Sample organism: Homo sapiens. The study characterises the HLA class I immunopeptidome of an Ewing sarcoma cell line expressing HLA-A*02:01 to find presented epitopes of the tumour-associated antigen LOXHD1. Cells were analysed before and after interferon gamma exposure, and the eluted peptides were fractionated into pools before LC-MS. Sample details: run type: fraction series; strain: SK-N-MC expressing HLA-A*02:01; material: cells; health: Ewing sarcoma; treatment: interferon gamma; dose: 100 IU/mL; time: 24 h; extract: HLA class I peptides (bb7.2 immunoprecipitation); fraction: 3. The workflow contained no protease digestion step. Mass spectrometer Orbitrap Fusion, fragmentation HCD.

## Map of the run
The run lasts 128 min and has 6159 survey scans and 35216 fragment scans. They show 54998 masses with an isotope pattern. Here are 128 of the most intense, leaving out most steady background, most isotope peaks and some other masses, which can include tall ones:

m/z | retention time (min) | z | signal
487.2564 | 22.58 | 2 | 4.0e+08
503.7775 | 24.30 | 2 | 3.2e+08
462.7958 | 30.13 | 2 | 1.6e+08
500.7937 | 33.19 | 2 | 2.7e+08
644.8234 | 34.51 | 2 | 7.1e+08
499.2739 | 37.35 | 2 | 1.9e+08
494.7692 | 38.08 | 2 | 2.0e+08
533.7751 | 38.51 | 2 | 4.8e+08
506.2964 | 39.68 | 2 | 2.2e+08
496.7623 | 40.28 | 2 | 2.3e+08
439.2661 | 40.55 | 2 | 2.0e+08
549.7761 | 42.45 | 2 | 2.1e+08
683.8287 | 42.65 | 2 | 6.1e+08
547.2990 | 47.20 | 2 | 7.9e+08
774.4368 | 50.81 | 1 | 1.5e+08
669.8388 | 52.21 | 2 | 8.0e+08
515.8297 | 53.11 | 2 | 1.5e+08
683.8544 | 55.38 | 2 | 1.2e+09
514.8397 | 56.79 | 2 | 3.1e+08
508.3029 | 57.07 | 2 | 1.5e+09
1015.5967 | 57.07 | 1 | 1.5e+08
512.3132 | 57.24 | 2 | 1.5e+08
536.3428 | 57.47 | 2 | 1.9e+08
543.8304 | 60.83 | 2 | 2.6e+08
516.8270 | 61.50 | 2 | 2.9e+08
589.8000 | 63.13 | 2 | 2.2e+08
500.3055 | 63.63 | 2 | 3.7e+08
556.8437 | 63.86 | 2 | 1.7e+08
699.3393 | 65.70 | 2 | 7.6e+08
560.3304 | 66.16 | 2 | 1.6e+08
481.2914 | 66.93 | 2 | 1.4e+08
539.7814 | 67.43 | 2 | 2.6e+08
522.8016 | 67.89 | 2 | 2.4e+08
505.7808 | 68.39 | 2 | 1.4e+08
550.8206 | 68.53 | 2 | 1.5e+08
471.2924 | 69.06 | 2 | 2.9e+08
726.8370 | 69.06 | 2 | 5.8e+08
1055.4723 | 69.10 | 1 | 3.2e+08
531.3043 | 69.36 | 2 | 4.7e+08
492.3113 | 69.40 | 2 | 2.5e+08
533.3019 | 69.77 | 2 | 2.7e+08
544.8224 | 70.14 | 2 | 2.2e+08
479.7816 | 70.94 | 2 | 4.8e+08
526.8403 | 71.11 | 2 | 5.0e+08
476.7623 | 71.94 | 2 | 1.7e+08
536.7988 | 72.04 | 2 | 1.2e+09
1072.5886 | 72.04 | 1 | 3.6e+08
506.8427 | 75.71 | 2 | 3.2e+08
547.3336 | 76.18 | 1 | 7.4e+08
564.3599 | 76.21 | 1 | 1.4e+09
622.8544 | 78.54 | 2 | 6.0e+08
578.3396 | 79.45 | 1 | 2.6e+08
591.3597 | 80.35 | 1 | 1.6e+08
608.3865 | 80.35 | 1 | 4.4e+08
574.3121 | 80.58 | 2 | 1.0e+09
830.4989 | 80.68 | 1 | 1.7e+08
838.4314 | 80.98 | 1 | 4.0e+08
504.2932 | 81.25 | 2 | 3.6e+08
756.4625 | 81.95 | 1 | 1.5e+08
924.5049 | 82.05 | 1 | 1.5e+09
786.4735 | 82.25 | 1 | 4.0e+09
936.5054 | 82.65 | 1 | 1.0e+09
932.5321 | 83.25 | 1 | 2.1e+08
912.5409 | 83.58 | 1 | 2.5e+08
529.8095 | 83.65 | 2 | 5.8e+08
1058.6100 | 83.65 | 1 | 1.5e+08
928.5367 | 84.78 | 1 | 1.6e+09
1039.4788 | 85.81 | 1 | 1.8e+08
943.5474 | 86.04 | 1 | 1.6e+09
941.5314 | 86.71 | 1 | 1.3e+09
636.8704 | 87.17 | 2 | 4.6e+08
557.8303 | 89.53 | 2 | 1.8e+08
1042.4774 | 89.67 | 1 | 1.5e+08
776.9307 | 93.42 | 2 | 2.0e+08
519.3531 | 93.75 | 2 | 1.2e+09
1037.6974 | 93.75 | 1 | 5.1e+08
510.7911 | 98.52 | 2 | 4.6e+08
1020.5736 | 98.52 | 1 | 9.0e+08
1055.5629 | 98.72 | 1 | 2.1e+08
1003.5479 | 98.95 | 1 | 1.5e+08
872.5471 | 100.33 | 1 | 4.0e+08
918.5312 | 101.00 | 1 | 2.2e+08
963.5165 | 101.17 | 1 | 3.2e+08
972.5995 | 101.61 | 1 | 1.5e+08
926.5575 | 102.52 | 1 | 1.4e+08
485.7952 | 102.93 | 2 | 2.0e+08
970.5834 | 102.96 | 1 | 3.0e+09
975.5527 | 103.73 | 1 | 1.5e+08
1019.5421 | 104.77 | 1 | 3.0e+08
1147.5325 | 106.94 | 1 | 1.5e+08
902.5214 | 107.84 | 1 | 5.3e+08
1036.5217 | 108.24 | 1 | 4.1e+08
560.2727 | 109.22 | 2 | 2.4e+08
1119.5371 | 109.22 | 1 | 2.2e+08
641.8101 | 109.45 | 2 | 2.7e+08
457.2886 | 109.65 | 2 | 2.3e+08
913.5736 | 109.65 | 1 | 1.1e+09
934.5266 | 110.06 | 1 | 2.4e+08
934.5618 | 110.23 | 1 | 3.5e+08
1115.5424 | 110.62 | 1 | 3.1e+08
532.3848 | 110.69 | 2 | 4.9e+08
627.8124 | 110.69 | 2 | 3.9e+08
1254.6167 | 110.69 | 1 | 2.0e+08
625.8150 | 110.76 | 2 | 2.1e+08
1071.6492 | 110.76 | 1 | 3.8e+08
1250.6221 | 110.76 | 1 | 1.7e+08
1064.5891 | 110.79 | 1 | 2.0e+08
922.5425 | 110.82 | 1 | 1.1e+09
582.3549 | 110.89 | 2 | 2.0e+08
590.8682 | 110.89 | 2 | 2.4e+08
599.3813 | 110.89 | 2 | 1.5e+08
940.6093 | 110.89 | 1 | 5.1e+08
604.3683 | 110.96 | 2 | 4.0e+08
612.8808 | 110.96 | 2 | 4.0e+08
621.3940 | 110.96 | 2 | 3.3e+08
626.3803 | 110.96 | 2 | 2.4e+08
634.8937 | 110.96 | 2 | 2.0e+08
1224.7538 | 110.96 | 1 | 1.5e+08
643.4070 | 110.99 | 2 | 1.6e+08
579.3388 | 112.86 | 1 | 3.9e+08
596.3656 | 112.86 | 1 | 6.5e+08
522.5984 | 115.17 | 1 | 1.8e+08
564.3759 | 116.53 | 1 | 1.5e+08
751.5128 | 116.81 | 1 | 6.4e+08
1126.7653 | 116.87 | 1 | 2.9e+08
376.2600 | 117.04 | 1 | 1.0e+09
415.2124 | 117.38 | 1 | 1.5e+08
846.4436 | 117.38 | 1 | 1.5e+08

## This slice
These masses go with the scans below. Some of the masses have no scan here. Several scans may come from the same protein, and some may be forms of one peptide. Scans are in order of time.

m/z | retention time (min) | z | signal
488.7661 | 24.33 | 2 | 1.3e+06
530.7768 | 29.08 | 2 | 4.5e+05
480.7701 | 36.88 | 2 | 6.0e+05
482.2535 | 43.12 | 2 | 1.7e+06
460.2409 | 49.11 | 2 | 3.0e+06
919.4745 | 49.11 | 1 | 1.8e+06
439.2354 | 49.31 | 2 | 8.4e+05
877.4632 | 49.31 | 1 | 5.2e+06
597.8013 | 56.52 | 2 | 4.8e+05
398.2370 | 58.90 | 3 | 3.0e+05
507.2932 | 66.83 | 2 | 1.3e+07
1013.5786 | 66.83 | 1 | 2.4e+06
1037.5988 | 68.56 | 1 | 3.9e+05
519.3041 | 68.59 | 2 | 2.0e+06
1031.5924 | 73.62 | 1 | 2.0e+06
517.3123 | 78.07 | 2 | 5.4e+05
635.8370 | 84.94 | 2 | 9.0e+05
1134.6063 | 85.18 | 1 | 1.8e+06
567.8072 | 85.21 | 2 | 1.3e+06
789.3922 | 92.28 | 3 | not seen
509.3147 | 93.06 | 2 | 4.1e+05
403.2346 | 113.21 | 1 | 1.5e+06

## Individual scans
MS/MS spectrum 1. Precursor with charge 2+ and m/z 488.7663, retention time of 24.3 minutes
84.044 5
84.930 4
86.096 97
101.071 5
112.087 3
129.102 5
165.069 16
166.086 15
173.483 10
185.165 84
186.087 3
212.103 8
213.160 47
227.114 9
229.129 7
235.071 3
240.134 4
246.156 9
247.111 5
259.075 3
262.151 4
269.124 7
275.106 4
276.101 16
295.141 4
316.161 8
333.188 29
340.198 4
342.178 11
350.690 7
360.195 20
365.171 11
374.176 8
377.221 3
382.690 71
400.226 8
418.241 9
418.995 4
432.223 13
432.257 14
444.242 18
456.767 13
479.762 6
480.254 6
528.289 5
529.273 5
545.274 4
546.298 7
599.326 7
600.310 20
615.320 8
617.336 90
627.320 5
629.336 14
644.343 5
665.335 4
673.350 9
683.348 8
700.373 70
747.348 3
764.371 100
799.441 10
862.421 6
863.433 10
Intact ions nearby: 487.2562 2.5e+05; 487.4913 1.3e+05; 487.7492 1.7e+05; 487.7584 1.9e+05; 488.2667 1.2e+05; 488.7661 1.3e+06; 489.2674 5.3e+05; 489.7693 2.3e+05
Candidate: LVM[Oxidation]QGVSRA (secure)
What each peak is:
y7+	764.371
imm(L/I)	86.096
y6+	617.336
a2+	185.165
y7++	382.690
y7-CH4SO+	700.373
b2+	213.160
y3+	333.188
y6-NH3+	600.310
b3+	360.195
b8++	444.242
M[Oxidation]Q internal	276.101
y4+	432.257
y8++	432.223
prec-CH4SO++	456.767
y8-CH4SO+	799.441
y8+	863.433
y2+	246.156
y8-CH4SO++	400.226
y7-NH3++	374.176
y3-NH3+	316.161
y6-H2O+	599.326
y2-NH3+	229.129
y7-CH4SO++	350.690
prec-H2O++	479.762
prec-NH3++	480.254
b6-NH3+	627.320
VM[Oxidation] internal	247.111
imm(Q)	101.071
imm(Q-NH3)	84.044
b6+	644.343
b5+	545.274
y7-NH3+	747.348
QG internal	186.087
imm(R-NH3)	112.087

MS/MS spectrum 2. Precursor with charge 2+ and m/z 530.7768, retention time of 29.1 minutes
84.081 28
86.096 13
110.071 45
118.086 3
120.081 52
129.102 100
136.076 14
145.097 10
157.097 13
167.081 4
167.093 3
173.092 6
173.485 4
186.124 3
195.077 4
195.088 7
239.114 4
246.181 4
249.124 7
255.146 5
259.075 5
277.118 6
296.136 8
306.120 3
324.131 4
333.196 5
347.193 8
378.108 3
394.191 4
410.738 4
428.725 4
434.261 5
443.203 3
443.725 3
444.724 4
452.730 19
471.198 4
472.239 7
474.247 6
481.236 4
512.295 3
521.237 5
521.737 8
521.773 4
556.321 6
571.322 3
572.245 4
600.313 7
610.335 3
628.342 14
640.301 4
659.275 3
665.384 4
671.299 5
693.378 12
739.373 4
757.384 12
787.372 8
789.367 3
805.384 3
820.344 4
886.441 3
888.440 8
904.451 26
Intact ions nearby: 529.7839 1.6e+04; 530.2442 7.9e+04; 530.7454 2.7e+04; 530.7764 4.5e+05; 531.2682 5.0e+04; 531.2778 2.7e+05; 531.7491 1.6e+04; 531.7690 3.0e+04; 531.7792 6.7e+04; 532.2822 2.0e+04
Candidate: GVFEGHTSKV (secure)
What each peak is:
a2+	129.102
imm(F)	120.081
imm(H)	110.071
imm(K-NH3)	84.081
y8+	904.451
y8++	452.730
y6+	628.342
b2+	157.097
y7+	757.384
GHT internal	296.136
GH internal	195.088
b9++	472.239
FE-CO internal	249.124
FE internal	277.118
y4+	434.261
HT internal	239.114
prec-H2O++	521.773
FEGH internal	471.198
EGH internal	324.131
y2+	246.181
y7-H2O+	739.373
GH-CO internal	167.093
y6-H2O+	610.335
y1+	118.086
y8-H2O+	886.441
y8-H2O++	443.725
EGH-H2O internal	306.120
y5+	571.322

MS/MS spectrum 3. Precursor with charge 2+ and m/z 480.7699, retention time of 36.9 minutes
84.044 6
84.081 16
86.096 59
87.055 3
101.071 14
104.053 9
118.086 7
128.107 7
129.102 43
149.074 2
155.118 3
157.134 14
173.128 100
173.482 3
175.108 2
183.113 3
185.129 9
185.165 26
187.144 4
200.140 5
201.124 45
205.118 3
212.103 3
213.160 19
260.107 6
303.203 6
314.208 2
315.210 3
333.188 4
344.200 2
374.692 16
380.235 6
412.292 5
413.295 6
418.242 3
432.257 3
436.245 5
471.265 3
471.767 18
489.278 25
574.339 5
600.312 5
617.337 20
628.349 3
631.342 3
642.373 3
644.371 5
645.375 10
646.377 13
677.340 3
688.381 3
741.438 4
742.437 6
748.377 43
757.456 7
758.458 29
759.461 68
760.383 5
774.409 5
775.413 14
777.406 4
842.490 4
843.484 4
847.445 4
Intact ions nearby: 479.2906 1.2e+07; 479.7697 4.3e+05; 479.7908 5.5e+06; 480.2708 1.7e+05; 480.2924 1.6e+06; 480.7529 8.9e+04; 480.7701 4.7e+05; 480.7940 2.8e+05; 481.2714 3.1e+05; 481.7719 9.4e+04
Relative to scan 1, the neutral mass is about 15.99 Da lighter. Shared peaks include scan 1's b2+, y3+, y4+ and y6+. Moved by the same mass, divided by the ion's charge: that scan's b3+ to 344.200, b6+ to 628.349, b8++ to 436.245, y7+ to 748.377, y7++ to 374.692.
Candidate: LVMQGVSRA (secure)
What each peak is:
imm(L/I)	86.096
y7+	748.377
a2+	185.165
y5+	489.278
y6+	617.337
b2+	213.160
prec-H2O++	471.767
y7++	374.692
imm(Q)	101.071
imm(M)	104.053
imm(Q-NH3)	84.044
b8++	436.245
y6-NH3+	600.312
y3+	333.188
y8+	847.445
y5-H2O+	471.265
b6+	628.349
y4+	432.257
b3+	344.200

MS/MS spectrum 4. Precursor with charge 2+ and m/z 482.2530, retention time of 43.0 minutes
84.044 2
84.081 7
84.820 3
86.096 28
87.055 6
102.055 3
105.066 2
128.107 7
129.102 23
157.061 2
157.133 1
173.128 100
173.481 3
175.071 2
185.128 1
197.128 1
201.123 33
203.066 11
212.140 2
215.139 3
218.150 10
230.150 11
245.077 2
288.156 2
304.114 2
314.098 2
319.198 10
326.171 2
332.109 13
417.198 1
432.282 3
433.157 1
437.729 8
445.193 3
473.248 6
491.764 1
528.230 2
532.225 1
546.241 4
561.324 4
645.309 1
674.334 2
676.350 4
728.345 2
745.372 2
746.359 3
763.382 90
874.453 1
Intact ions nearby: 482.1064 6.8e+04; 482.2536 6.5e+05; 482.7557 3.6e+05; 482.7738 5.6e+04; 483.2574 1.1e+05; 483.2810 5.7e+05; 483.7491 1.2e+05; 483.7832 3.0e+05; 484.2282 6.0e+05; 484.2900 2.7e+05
Candidate: SISDEITKA (secure)
What each peak is:
a2+	173.128
y7+	763.382
b2+	201.123
imm(L/I)	86.096
SDE internal	332.109
TK internal	230.150
SD internal	203.066
y2+	218.150
y3+	319.198
b8++	437.729
imm(K-NH3)	84.081
prec-H2O++	473.248
y6+	676.350
y5+	561.324
ISDE internal	445.193
b7+	746.359
y4+	432.282
IT internal	215.139
imm(E)	102.055
SD-CO internal	175.071
DE internal	245.077
TK-H2O internal	212.140
y7-H2O+	745.372
b3+	288.156
imm(E-H2O)	84.044
SDE-H2O internal	314.098
b7-H2O+	728.345
b5+	532.225
IT-H2O internal	197.128
b6+	645.309
b8+	874.453

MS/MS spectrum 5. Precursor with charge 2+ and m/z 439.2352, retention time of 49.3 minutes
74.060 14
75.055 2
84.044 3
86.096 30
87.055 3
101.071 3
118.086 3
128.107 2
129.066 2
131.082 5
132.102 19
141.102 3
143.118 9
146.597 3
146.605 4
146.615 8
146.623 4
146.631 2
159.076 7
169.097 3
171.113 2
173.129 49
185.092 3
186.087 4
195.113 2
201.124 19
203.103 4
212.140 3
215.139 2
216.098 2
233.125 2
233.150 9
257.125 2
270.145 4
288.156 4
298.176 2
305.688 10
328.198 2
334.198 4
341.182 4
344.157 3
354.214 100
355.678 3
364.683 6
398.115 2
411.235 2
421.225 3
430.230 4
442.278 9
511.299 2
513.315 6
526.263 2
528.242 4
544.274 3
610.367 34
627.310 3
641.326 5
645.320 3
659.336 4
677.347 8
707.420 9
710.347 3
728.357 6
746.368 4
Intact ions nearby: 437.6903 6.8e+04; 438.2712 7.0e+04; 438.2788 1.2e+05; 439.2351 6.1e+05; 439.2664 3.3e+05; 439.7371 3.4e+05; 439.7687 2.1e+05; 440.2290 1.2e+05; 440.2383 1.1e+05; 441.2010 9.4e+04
Candidate: SLSAGQTTL (secure)
What each peak is:
a2+	173.129
imm(L/I)	86.096
y1+	132.102
b2+	201.124
imm(T)	74.060
y2+	233.150
y7+	677.347
b8-H2O+	728.357
y7-H2O+	659.336
b8+	746.368
y3+	334.198
b3-H2O+	270.145
prec-H2O++	430.230
b3+	288.156
b4-H2O+	341.182
imm(Q)	101.071
b7-H2O+	627.310
SAGQ internal	344.157
imm(Q-NH3)	84.044
b6+	544.274
b7+	645.320
y2-H2O+	215.139
b6-H2O+	526.263
AGQ internal	257.125
SAG internal	216.098

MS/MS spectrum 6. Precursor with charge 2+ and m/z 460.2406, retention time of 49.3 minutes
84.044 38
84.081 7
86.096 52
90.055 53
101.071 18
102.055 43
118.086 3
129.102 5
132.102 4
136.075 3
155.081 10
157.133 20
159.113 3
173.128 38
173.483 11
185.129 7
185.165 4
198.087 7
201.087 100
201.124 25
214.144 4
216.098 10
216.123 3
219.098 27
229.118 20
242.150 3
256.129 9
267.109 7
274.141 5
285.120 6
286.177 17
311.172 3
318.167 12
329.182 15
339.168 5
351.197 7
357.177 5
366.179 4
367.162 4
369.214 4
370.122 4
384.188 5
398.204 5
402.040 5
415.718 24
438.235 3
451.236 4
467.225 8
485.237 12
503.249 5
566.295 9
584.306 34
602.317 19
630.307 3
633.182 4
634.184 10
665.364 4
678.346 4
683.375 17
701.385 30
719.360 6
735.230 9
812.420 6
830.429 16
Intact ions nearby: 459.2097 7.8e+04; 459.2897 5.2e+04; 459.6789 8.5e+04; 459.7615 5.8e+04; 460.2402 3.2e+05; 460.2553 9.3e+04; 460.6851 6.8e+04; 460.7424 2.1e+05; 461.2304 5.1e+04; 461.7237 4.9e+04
Candidate: SLQSSVVEA (secure)
What each peak is:
y2-H2O+	201.087
y1+	90.055
imm(L/I)	86.096
imm(E)	102.055
imm(E-H2O)	84.044
a2+	173.128
b6-H2O+	584.306
b7+	701.385
y2+	219.098
b2+	201.124
VE internal	229.118
b6+	602.317
imm(Q)	101.071
SVV internal	286.177
b7-H2O+	683.375
b8+	830.429
b3+	329.182
b5-H2O+	485.237
y3+	318.167
QS internal	216.098
SSV-H2O internal	256.129
QS-H2O internal	198.087
y7+	719.360
b8-H2O+	812.420
SSV internal	274.141
b5+	503.249
b4-H2O+	398.204
prec-H2O++	451.236
LQ internal	242.150
b3-H2O+	311.172

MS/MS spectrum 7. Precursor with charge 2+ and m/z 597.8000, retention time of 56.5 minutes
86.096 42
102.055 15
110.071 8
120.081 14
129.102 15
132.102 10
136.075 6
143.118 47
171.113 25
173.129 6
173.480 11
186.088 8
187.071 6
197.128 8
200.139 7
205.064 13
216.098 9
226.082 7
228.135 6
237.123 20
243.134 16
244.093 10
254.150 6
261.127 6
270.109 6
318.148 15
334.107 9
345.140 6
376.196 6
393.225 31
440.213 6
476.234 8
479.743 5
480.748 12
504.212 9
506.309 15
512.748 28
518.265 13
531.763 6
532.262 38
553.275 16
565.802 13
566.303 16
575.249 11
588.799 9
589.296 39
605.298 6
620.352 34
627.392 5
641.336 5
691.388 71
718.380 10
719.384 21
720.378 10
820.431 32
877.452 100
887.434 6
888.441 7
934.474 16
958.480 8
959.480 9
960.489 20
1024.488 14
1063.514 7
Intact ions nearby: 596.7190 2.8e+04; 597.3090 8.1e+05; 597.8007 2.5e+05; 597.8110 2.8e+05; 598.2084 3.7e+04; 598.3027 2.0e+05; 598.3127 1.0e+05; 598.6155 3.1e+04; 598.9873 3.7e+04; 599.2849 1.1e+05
Candidate: GLM[Oxidation]GEANIRFA (secure)
What each peak is:
y8+	877.452
y6+	691.388
a2+	143.118
imm(L/I)	86.096
y5+	620.352
y7+	820.431
y3+	393.225
y9++	512.748
b2+	171.113
y9-CH4SO+	960.489
y2+	237.123
b10++	553.275
prec-CH4SO++ isotope	566.303
b3+	318.148
y4+	506.309
imm(E)	102.055
imm(F)	120.081
y9+	1024.488
prec-CH4SO++	565.802
M[Oxidation]G internal	205.064
y9-CH4SO++	480.748
b6+	575.249
M[Oxidation]GE internal	334.107
prec-H2O++	588.799
b9+ isotope	959.480
b5+	504.212
AN internal	186.088
b9+	958.480
NI-CO internal	200.139
NI internal	228.135
y3-NH3+	376.196
LM[Oxidation] internal	261.127
GE internal	187.071
b3-CH4SO+	254.150
b5-CH4SO+	440.213
b9++	479.743
Probable second peptide in the scan: KM[Oxidation]LESITNEL, 2+, precursor 597.31. Ions: y1+ 132.102, y4+ 476.234, b4+ 518.265, b5+ 605.298, b6+ 718.380

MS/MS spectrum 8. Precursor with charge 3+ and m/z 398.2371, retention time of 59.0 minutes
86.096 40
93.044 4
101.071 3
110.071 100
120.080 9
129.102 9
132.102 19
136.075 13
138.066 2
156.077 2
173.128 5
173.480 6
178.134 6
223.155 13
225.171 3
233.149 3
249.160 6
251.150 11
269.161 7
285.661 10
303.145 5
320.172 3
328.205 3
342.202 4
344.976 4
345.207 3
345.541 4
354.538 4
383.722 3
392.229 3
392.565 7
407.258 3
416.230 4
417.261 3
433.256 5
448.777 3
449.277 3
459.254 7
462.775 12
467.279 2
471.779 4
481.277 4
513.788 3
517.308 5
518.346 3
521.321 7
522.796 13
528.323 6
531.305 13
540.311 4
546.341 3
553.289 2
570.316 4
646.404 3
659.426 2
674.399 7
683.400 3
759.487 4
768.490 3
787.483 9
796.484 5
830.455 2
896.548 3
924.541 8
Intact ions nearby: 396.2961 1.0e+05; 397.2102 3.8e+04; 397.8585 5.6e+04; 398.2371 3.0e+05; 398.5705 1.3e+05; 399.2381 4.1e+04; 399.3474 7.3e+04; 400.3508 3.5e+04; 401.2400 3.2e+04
Candidate: HLYRIIQHL (secure)
What each peak is:
imm(H)	110.071
imm(L/I)	86.096
y1+	132.102
imm(Y)	136.075
b8++	531.305
b8-NH3++	522.796
a2+	223.155
b7++	462.775
b2+	251.150
b4++	285.661
b7+	924.541
prec-NH3+++	392.565
y2+	269.161
y8++	528.323
b6+	796.484
LYR internal	433.256
y7++	471.779
b5++	342.202
b4+	570.316
a6+	768.490
b5+	683.400
imm(Q)	101.071
LYRI internal	546.341
a7+	896.548
prec-H2O+++	392.229
YR internal	320.172
b4-NH3+	553.289

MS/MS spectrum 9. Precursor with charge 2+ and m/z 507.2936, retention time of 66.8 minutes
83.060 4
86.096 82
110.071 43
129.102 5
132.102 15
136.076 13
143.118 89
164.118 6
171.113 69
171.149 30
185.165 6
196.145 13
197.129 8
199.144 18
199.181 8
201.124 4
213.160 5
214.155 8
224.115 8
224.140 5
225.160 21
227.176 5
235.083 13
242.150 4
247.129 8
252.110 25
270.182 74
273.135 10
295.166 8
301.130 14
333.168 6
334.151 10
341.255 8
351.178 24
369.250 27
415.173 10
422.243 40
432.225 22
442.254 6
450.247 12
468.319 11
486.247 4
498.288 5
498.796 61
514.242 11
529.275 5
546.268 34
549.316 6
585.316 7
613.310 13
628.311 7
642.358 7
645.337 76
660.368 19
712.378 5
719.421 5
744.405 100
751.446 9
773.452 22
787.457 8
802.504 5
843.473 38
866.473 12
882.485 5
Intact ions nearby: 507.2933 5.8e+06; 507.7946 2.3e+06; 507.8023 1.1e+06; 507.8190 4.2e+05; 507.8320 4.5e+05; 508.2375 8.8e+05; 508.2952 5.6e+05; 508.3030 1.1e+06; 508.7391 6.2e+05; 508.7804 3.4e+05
Candidate: GLVVVNHYL (secure)
What each peak is:
y6+	744.405
a2+	143.118
imm(L/I)	86.096
y5+	645.337
b3+	270.182
b2+	171.113
imm(H)	110.071
y7++	422.243
y7+	843.473
y4+	546.268
VV-CO internal	171.149
b4+	369.250
NH internal	252.110
VNH internal	351.178
y3+	432.225
VV internal	199.144
y1+	132.102
HY internal	301.130
imm(Y)	136.076
VVNH internal	450.247
b5+	468.319
VNHY internal	514.242
HY-CO internal	273.135
NHY internal	415.173
a4+	341.255
NH-CO internal	224.115
y2+	295.166
y5-NH3+	628.311
LV-CO internal	185.165
b8+	882.485
b7+	719.421
LV internal	213.160
prec-H2O++	498.288

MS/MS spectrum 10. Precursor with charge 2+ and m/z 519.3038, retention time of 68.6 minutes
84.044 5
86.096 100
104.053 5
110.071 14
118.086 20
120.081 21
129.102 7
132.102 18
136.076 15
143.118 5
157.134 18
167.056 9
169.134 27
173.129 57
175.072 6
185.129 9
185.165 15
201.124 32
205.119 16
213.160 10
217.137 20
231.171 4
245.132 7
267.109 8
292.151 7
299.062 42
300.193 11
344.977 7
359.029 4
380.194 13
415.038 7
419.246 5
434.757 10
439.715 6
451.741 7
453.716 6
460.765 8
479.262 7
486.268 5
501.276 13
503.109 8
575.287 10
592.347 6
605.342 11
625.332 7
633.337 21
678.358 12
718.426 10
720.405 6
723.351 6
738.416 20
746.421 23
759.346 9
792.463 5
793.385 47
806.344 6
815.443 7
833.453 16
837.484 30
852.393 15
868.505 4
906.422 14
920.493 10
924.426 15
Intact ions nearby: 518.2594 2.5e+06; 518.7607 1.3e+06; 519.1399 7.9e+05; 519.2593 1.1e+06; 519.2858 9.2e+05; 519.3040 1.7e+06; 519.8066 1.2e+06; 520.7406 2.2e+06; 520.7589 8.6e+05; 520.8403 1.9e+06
Candidate: SLVIEHIQV (secure)
What each peak is:
imm(L/I)	86.096
a2+	173.129
b2+	201.124
y7+	837.484
y6+	738.416
y1+	118.086
imm(H)	110.071
IEH internal	380.194
b3+	300.193
b8++	460.765
y5+	625.332
y4-NH3+	479.262
y6-H2O+	720.405
y7++	419.246
imm(E-H2O)	84.044
b7+	792.463
Probable second peptide in the scan: LMDGRDAFL, 2+, precursor 519.26. Ions: y1+ 132.102, b2+ 245.132, y6+ 678.358, b7+ 759.346, y7+ 793.385, y8+ 924.426

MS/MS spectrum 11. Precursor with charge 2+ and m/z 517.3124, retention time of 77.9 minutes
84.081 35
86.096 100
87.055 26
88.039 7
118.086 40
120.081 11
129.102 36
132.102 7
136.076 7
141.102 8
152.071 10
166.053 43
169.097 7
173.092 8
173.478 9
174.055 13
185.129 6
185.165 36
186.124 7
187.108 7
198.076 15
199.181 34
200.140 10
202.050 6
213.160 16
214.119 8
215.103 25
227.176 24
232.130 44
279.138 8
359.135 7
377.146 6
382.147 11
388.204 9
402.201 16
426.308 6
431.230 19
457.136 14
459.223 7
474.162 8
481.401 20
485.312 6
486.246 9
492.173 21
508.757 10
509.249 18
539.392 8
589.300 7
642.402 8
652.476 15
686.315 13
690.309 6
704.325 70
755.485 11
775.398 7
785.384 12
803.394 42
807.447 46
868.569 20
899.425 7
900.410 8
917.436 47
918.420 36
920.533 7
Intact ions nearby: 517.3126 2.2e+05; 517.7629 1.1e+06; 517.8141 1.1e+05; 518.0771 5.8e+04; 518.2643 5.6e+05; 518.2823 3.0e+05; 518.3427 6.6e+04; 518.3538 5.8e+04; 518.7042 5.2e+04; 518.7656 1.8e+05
Candidate: LLAKIICLM[Oxidation] (secure)
What each peak is:
imm(L/I)	86.096
y7+	807.447
y1+	166.053
imm(K-NH3)	84.081
a2+	199.181
b2+	227.176
b8+	868.569
y4-CH4SO+	431.230
b6+	652.476
y3+	382.147
b7+	755.485
y2+	279.138
b5+	539.392
y8+	920.533
b4+	426.308
prec-CH4SO++	485.312

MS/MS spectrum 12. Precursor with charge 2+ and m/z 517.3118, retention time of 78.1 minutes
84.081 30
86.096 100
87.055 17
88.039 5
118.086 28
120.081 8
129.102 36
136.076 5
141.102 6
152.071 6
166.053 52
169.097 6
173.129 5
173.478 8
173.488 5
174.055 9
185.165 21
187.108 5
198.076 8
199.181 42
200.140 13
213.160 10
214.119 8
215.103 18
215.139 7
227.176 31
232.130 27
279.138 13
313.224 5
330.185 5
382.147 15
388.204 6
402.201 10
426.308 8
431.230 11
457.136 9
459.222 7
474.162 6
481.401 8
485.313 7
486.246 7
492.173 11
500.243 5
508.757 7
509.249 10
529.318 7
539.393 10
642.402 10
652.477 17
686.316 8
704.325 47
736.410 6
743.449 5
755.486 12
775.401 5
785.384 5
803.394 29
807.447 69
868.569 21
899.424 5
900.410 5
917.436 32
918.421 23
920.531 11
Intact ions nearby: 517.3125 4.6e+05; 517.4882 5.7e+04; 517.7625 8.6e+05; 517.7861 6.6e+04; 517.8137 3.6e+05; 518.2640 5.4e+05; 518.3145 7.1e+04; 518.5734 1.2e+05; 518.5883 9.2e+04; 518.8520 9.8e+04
Same precursor as scan 11 and at about the same time. The peaks in common include scan 11's b6+, b7+, b8+, y1+, y2+, y3+, y7+ and y8+.
Candidate: LLAKIICLM[Oxidation] (secure)
What each peak is:
imm(L/I)	86.096
y7+	807.447
y1+	166.053
a2+	199.181
b2+	227.176
imm(K-NH3)	84.081
b8+	868.569
b6+	652.477
y3+	382.147
y2+	279.138
AK internal	200.140
b7+	755.486
y4-CH4SO+	431.230
y8+	920.531
b5+	539.393
b4+	426.308
y2-CH4SO+	215.139
prec-CH4SO++	485.313
y6+	736.410
y7-CH4SO+	743.449
LAK internal	313.224
IIC internal	330.185

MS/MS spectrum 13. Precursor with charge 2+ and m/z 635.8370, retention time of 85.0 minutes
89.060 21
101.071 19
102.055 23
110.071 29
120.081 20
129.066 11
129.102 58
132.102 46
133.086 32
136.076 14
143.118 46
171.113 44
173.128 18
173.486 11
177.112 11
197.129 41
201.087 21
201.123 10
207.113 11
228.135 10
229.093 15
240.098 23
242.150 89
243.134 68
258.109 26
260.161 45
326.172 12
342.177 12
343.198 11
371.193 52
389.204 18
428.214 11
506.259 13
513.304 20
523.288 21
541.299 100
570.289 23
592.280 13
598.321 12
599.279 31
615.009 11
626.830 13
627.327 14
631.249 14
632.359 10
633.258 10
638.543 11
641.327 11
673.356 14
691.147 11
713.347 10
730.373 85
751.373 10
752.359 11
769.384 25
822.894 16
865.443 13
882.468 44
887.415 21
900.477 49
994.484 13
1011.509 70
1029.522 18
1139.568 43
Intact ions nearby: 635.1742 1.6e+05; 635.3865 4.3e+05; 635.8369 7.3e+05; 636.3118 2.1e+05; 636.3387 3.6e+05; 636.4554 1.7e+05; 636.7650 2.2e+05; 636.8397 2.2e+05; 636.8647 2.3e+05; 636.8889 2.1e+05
Candidate: GLAEGLGGNIEQL (probable)
What each peak is:
b6+	541.299
b3+	242.150
y7+	730.373
b11+	1011.509
y2-NH3+	243.134
b4+	371.193
y9+	900.477
y1+	132.102
a2+	143.118
y2+	260.161
b10+	882.468
b2+	171.113
b12+	1139.568
EQ internal	258.109
b9+	769.384
EQ-H2O internal	240.098
imm(E)	102.055
AE internal	201.087
b6-H2O+	523.288
a6+	513.304
imm(Q)	101.071
y3+	389.204
y10+	1029.522
GGN internal	229.093
prec-NH3++	627.327
y6+	673.356
b10-NH3+	865.443
prec-H2O++	626.830
b11-NH3+	994.484
LGGN internal	342.177
b7+	598.321
b5+	428.214
a4+	343.198
b9-NH3+	752.359
y7-NH3+	713.347
b9-H2O+	751.373
NI internal	228.135

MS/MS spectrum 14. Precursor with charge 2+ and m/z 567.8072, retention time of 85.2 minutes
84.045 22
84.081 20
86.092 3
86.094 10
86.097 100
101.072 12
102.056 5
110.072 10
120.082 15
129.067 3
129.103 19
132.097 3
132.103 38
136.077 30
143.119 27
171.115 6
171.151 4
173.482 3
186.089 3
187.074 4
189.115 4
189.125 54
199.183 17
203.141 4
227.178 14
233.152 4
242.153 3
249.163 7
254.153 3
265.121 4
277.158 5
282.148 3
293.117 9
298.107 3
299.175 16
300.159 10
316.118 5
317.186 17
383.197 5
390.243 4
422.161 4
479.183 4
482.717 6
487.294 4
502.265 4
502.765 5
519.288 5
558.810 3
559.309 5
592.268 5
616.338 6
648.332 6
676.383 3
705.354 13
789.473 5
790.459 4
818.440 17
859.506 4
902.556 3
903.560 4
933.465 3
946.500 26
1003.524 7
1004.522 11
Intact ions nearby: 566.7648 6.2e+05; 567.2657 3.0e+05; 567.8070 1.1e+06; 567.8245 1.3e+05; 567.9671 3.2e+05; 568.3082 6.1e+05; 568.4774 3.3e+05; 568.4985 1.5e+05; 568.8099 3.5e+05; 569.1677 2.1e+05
Candidate: ILYEEGIQGL (secure)
What each peak is:
imm(L/I)	86.097
y2+	189.125
y1+	132.103
imm(Y)	136.077
b8+	946.500
imm(E-H2O)	84.045
y3+	317.186
a2+	199.183
b7+	818.440
y3-H2O+	299.175
b2+	227.178
b6+	705.354
imm(Q)	101.072
y3-NH3+	300.159
YE internal	293.117
b9+	1003.524
LY-CO internal	249.163
b5+	648.332
y2-H2O+	171.115
y6+	616.338
LY internal	277.158
imm(E)	102.056
EEG internal	316.118
b4+	519.288
y5+	487.294
YEEG internal	479.183
YEE internal	422.161
YE-CO internal	265.121
EG internal	187.074
b3+	390.243
prec-H2O++	558.810
QG internal	186.089
IQ internal	242.153
EEG-H2O internal	298.107

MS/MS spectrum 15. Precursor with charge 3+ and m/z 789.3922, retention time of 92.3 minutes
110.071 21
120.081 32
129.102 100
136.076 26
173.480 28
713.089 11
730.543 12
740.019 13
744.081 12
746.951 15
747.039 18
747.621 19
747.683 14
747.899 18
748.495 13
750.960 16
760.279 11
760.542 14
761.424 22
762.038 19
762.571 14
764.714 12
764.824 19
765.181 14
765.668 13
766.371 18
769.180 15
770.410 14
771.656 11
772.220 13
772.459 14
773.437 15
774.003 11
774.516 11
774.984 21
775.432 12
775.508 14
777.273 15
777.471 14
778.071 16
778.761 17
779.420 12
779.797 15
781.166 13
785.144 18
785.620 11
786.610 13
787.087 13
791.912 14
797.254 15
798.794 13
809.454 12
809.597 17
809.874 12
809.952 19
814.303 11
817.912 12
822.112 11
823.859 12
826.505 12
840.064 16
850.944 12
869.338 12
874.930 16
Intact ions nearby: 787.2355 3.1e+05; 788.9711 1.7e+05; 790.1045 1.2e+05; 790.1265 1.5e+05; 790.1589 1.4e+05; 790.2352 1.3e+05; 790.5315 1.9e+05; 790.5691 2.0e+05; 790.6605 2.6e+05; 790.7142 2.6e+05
Candidate: no reliable match

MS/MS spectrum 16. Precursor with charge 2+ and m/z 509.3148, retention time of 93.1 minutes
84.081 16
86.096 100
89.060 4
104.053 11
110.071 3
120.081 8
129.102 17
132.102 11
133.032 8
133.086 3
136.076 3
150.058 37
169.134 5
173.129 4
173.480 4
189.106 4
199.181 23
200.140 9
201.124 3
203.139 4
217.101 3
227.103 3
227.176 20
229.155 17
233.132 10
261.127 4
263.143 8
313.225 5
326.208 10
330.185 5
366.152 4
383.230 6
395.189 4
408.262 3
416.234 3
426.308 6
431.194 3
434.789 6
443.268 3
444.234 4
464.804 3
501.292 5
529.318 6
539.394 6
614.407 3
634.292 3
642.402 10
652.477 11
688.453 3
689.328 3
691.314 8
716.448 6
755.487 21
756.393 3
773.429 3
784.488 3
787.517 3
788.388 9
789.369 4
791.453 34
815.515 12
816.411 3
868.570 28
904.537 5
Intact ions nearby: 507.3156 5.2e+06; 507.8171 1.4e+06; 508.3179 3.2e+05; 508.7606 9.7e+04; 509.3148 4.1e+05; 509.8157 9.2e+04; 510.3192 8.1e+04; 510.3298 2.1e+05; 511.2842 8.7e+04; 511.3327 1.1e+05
Relative to scan 12, the neutral mass is about 15.99 Da lighter. Shared peaks include scan 12's b2+, b4+, b5+, b6+, b7+ and b8+. Shifted by that mass: scan 12's y1+ to 150.058, y2+ to 263.143, y3+ to 366.152, y7+ to 791.453, y8+ to 904.537.
Candidate: LLAKIICLM (secure)
What each peak is:
imm(L/I)	86.096
y1+	150.058
y7+	791.453
b8+	868.570
a2+	199.181
b7+	755.487
b2+	227.176
imm(K-NH3)	84.081
imm(M)	104.053
b6+	652.477
AK internal	200.140
y2+	263.143
b5+	539.394
b4+	426.308
b8++	434.789
IIC internal	330.185
y8+	904.537
LAK internal	313.225
IC-CO internal	189.106
y3+	366.152
IICL internal	443.268
IC internal	217.101

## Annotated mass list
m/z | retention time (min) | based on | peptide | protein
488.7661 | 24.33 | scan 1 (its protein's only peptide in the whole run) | LVM[Oxidation]QGVSRA | IFNGR1 (rests on one peptide)
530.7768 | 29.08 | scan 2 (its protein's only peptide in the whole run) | GVFEGHTSKV | ZNF106 (rests on one peptide)
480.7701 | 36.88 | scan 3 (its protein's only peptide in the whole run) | LVMQGVSRA | IFNGR1 (rests on one peptide)
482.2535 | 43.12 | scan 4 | SISDEITKA | MCMBP
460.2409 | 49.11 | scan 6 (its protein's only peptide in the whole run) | SLQSSVVEA | ZNF532 (rests on one peptide)
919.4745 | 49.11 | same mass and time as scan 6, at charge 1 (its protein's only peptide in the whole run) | SLQSSVVEA | ZNF532 (rests on one peptide)
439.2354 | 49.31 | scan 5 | SLSAGQTTL | MCMBP
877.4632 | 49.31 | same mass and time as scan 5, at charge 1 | SLSAGQTTL | MCMBP
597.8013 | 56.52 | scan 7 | GLM[Oxidation]GEANIRFA | GTF3C3
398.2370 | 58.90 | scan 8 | HLYRIIQHL | MCMBP
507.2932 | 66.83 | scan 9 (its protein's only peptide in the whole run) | GLVVVNHYL | TEX261 (rests on one peptide)
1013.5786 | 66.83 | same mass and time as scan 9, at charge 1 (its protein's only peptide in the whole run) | GLVVVNHYL | TEX261 (rests on one peptide)
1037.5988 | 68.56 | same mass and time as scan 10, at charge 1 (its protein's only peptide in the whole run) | SLVIEHIQV | RPL17 (rests on one peptide)
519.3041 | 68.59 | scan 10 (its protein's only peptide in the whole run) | SLVIEHIQV | RPL17 (rests on one peptide)
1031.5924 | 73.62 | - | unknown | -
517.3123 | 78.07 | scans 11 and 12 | LLAKIICLM[Oxidation] | CFH
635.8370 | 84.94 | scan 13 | GLAEGLGGNIEQL | -
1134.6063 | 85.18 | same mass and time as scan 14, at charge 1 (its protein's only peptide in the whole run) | ILYEEGIQGL | SLC25A26 (rests on one peptide)
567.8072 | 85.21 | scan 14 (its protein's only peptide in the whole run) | ILYEEGIQGL | SLC25A26 (rests on one peptide)
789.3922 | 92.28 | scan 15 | unknown | -
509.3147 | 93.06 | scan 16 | LLAKIICLM | CFH
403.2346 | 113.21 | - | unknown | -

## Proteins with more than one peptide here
- Scans 4, 5 and 8: 3 peptides of Mini-chromosome maintenance complex-binding protein (MCMBP, Q9BTE3). These scans cover residues 405-413, 564-572 and 604-612 of its 642 residues.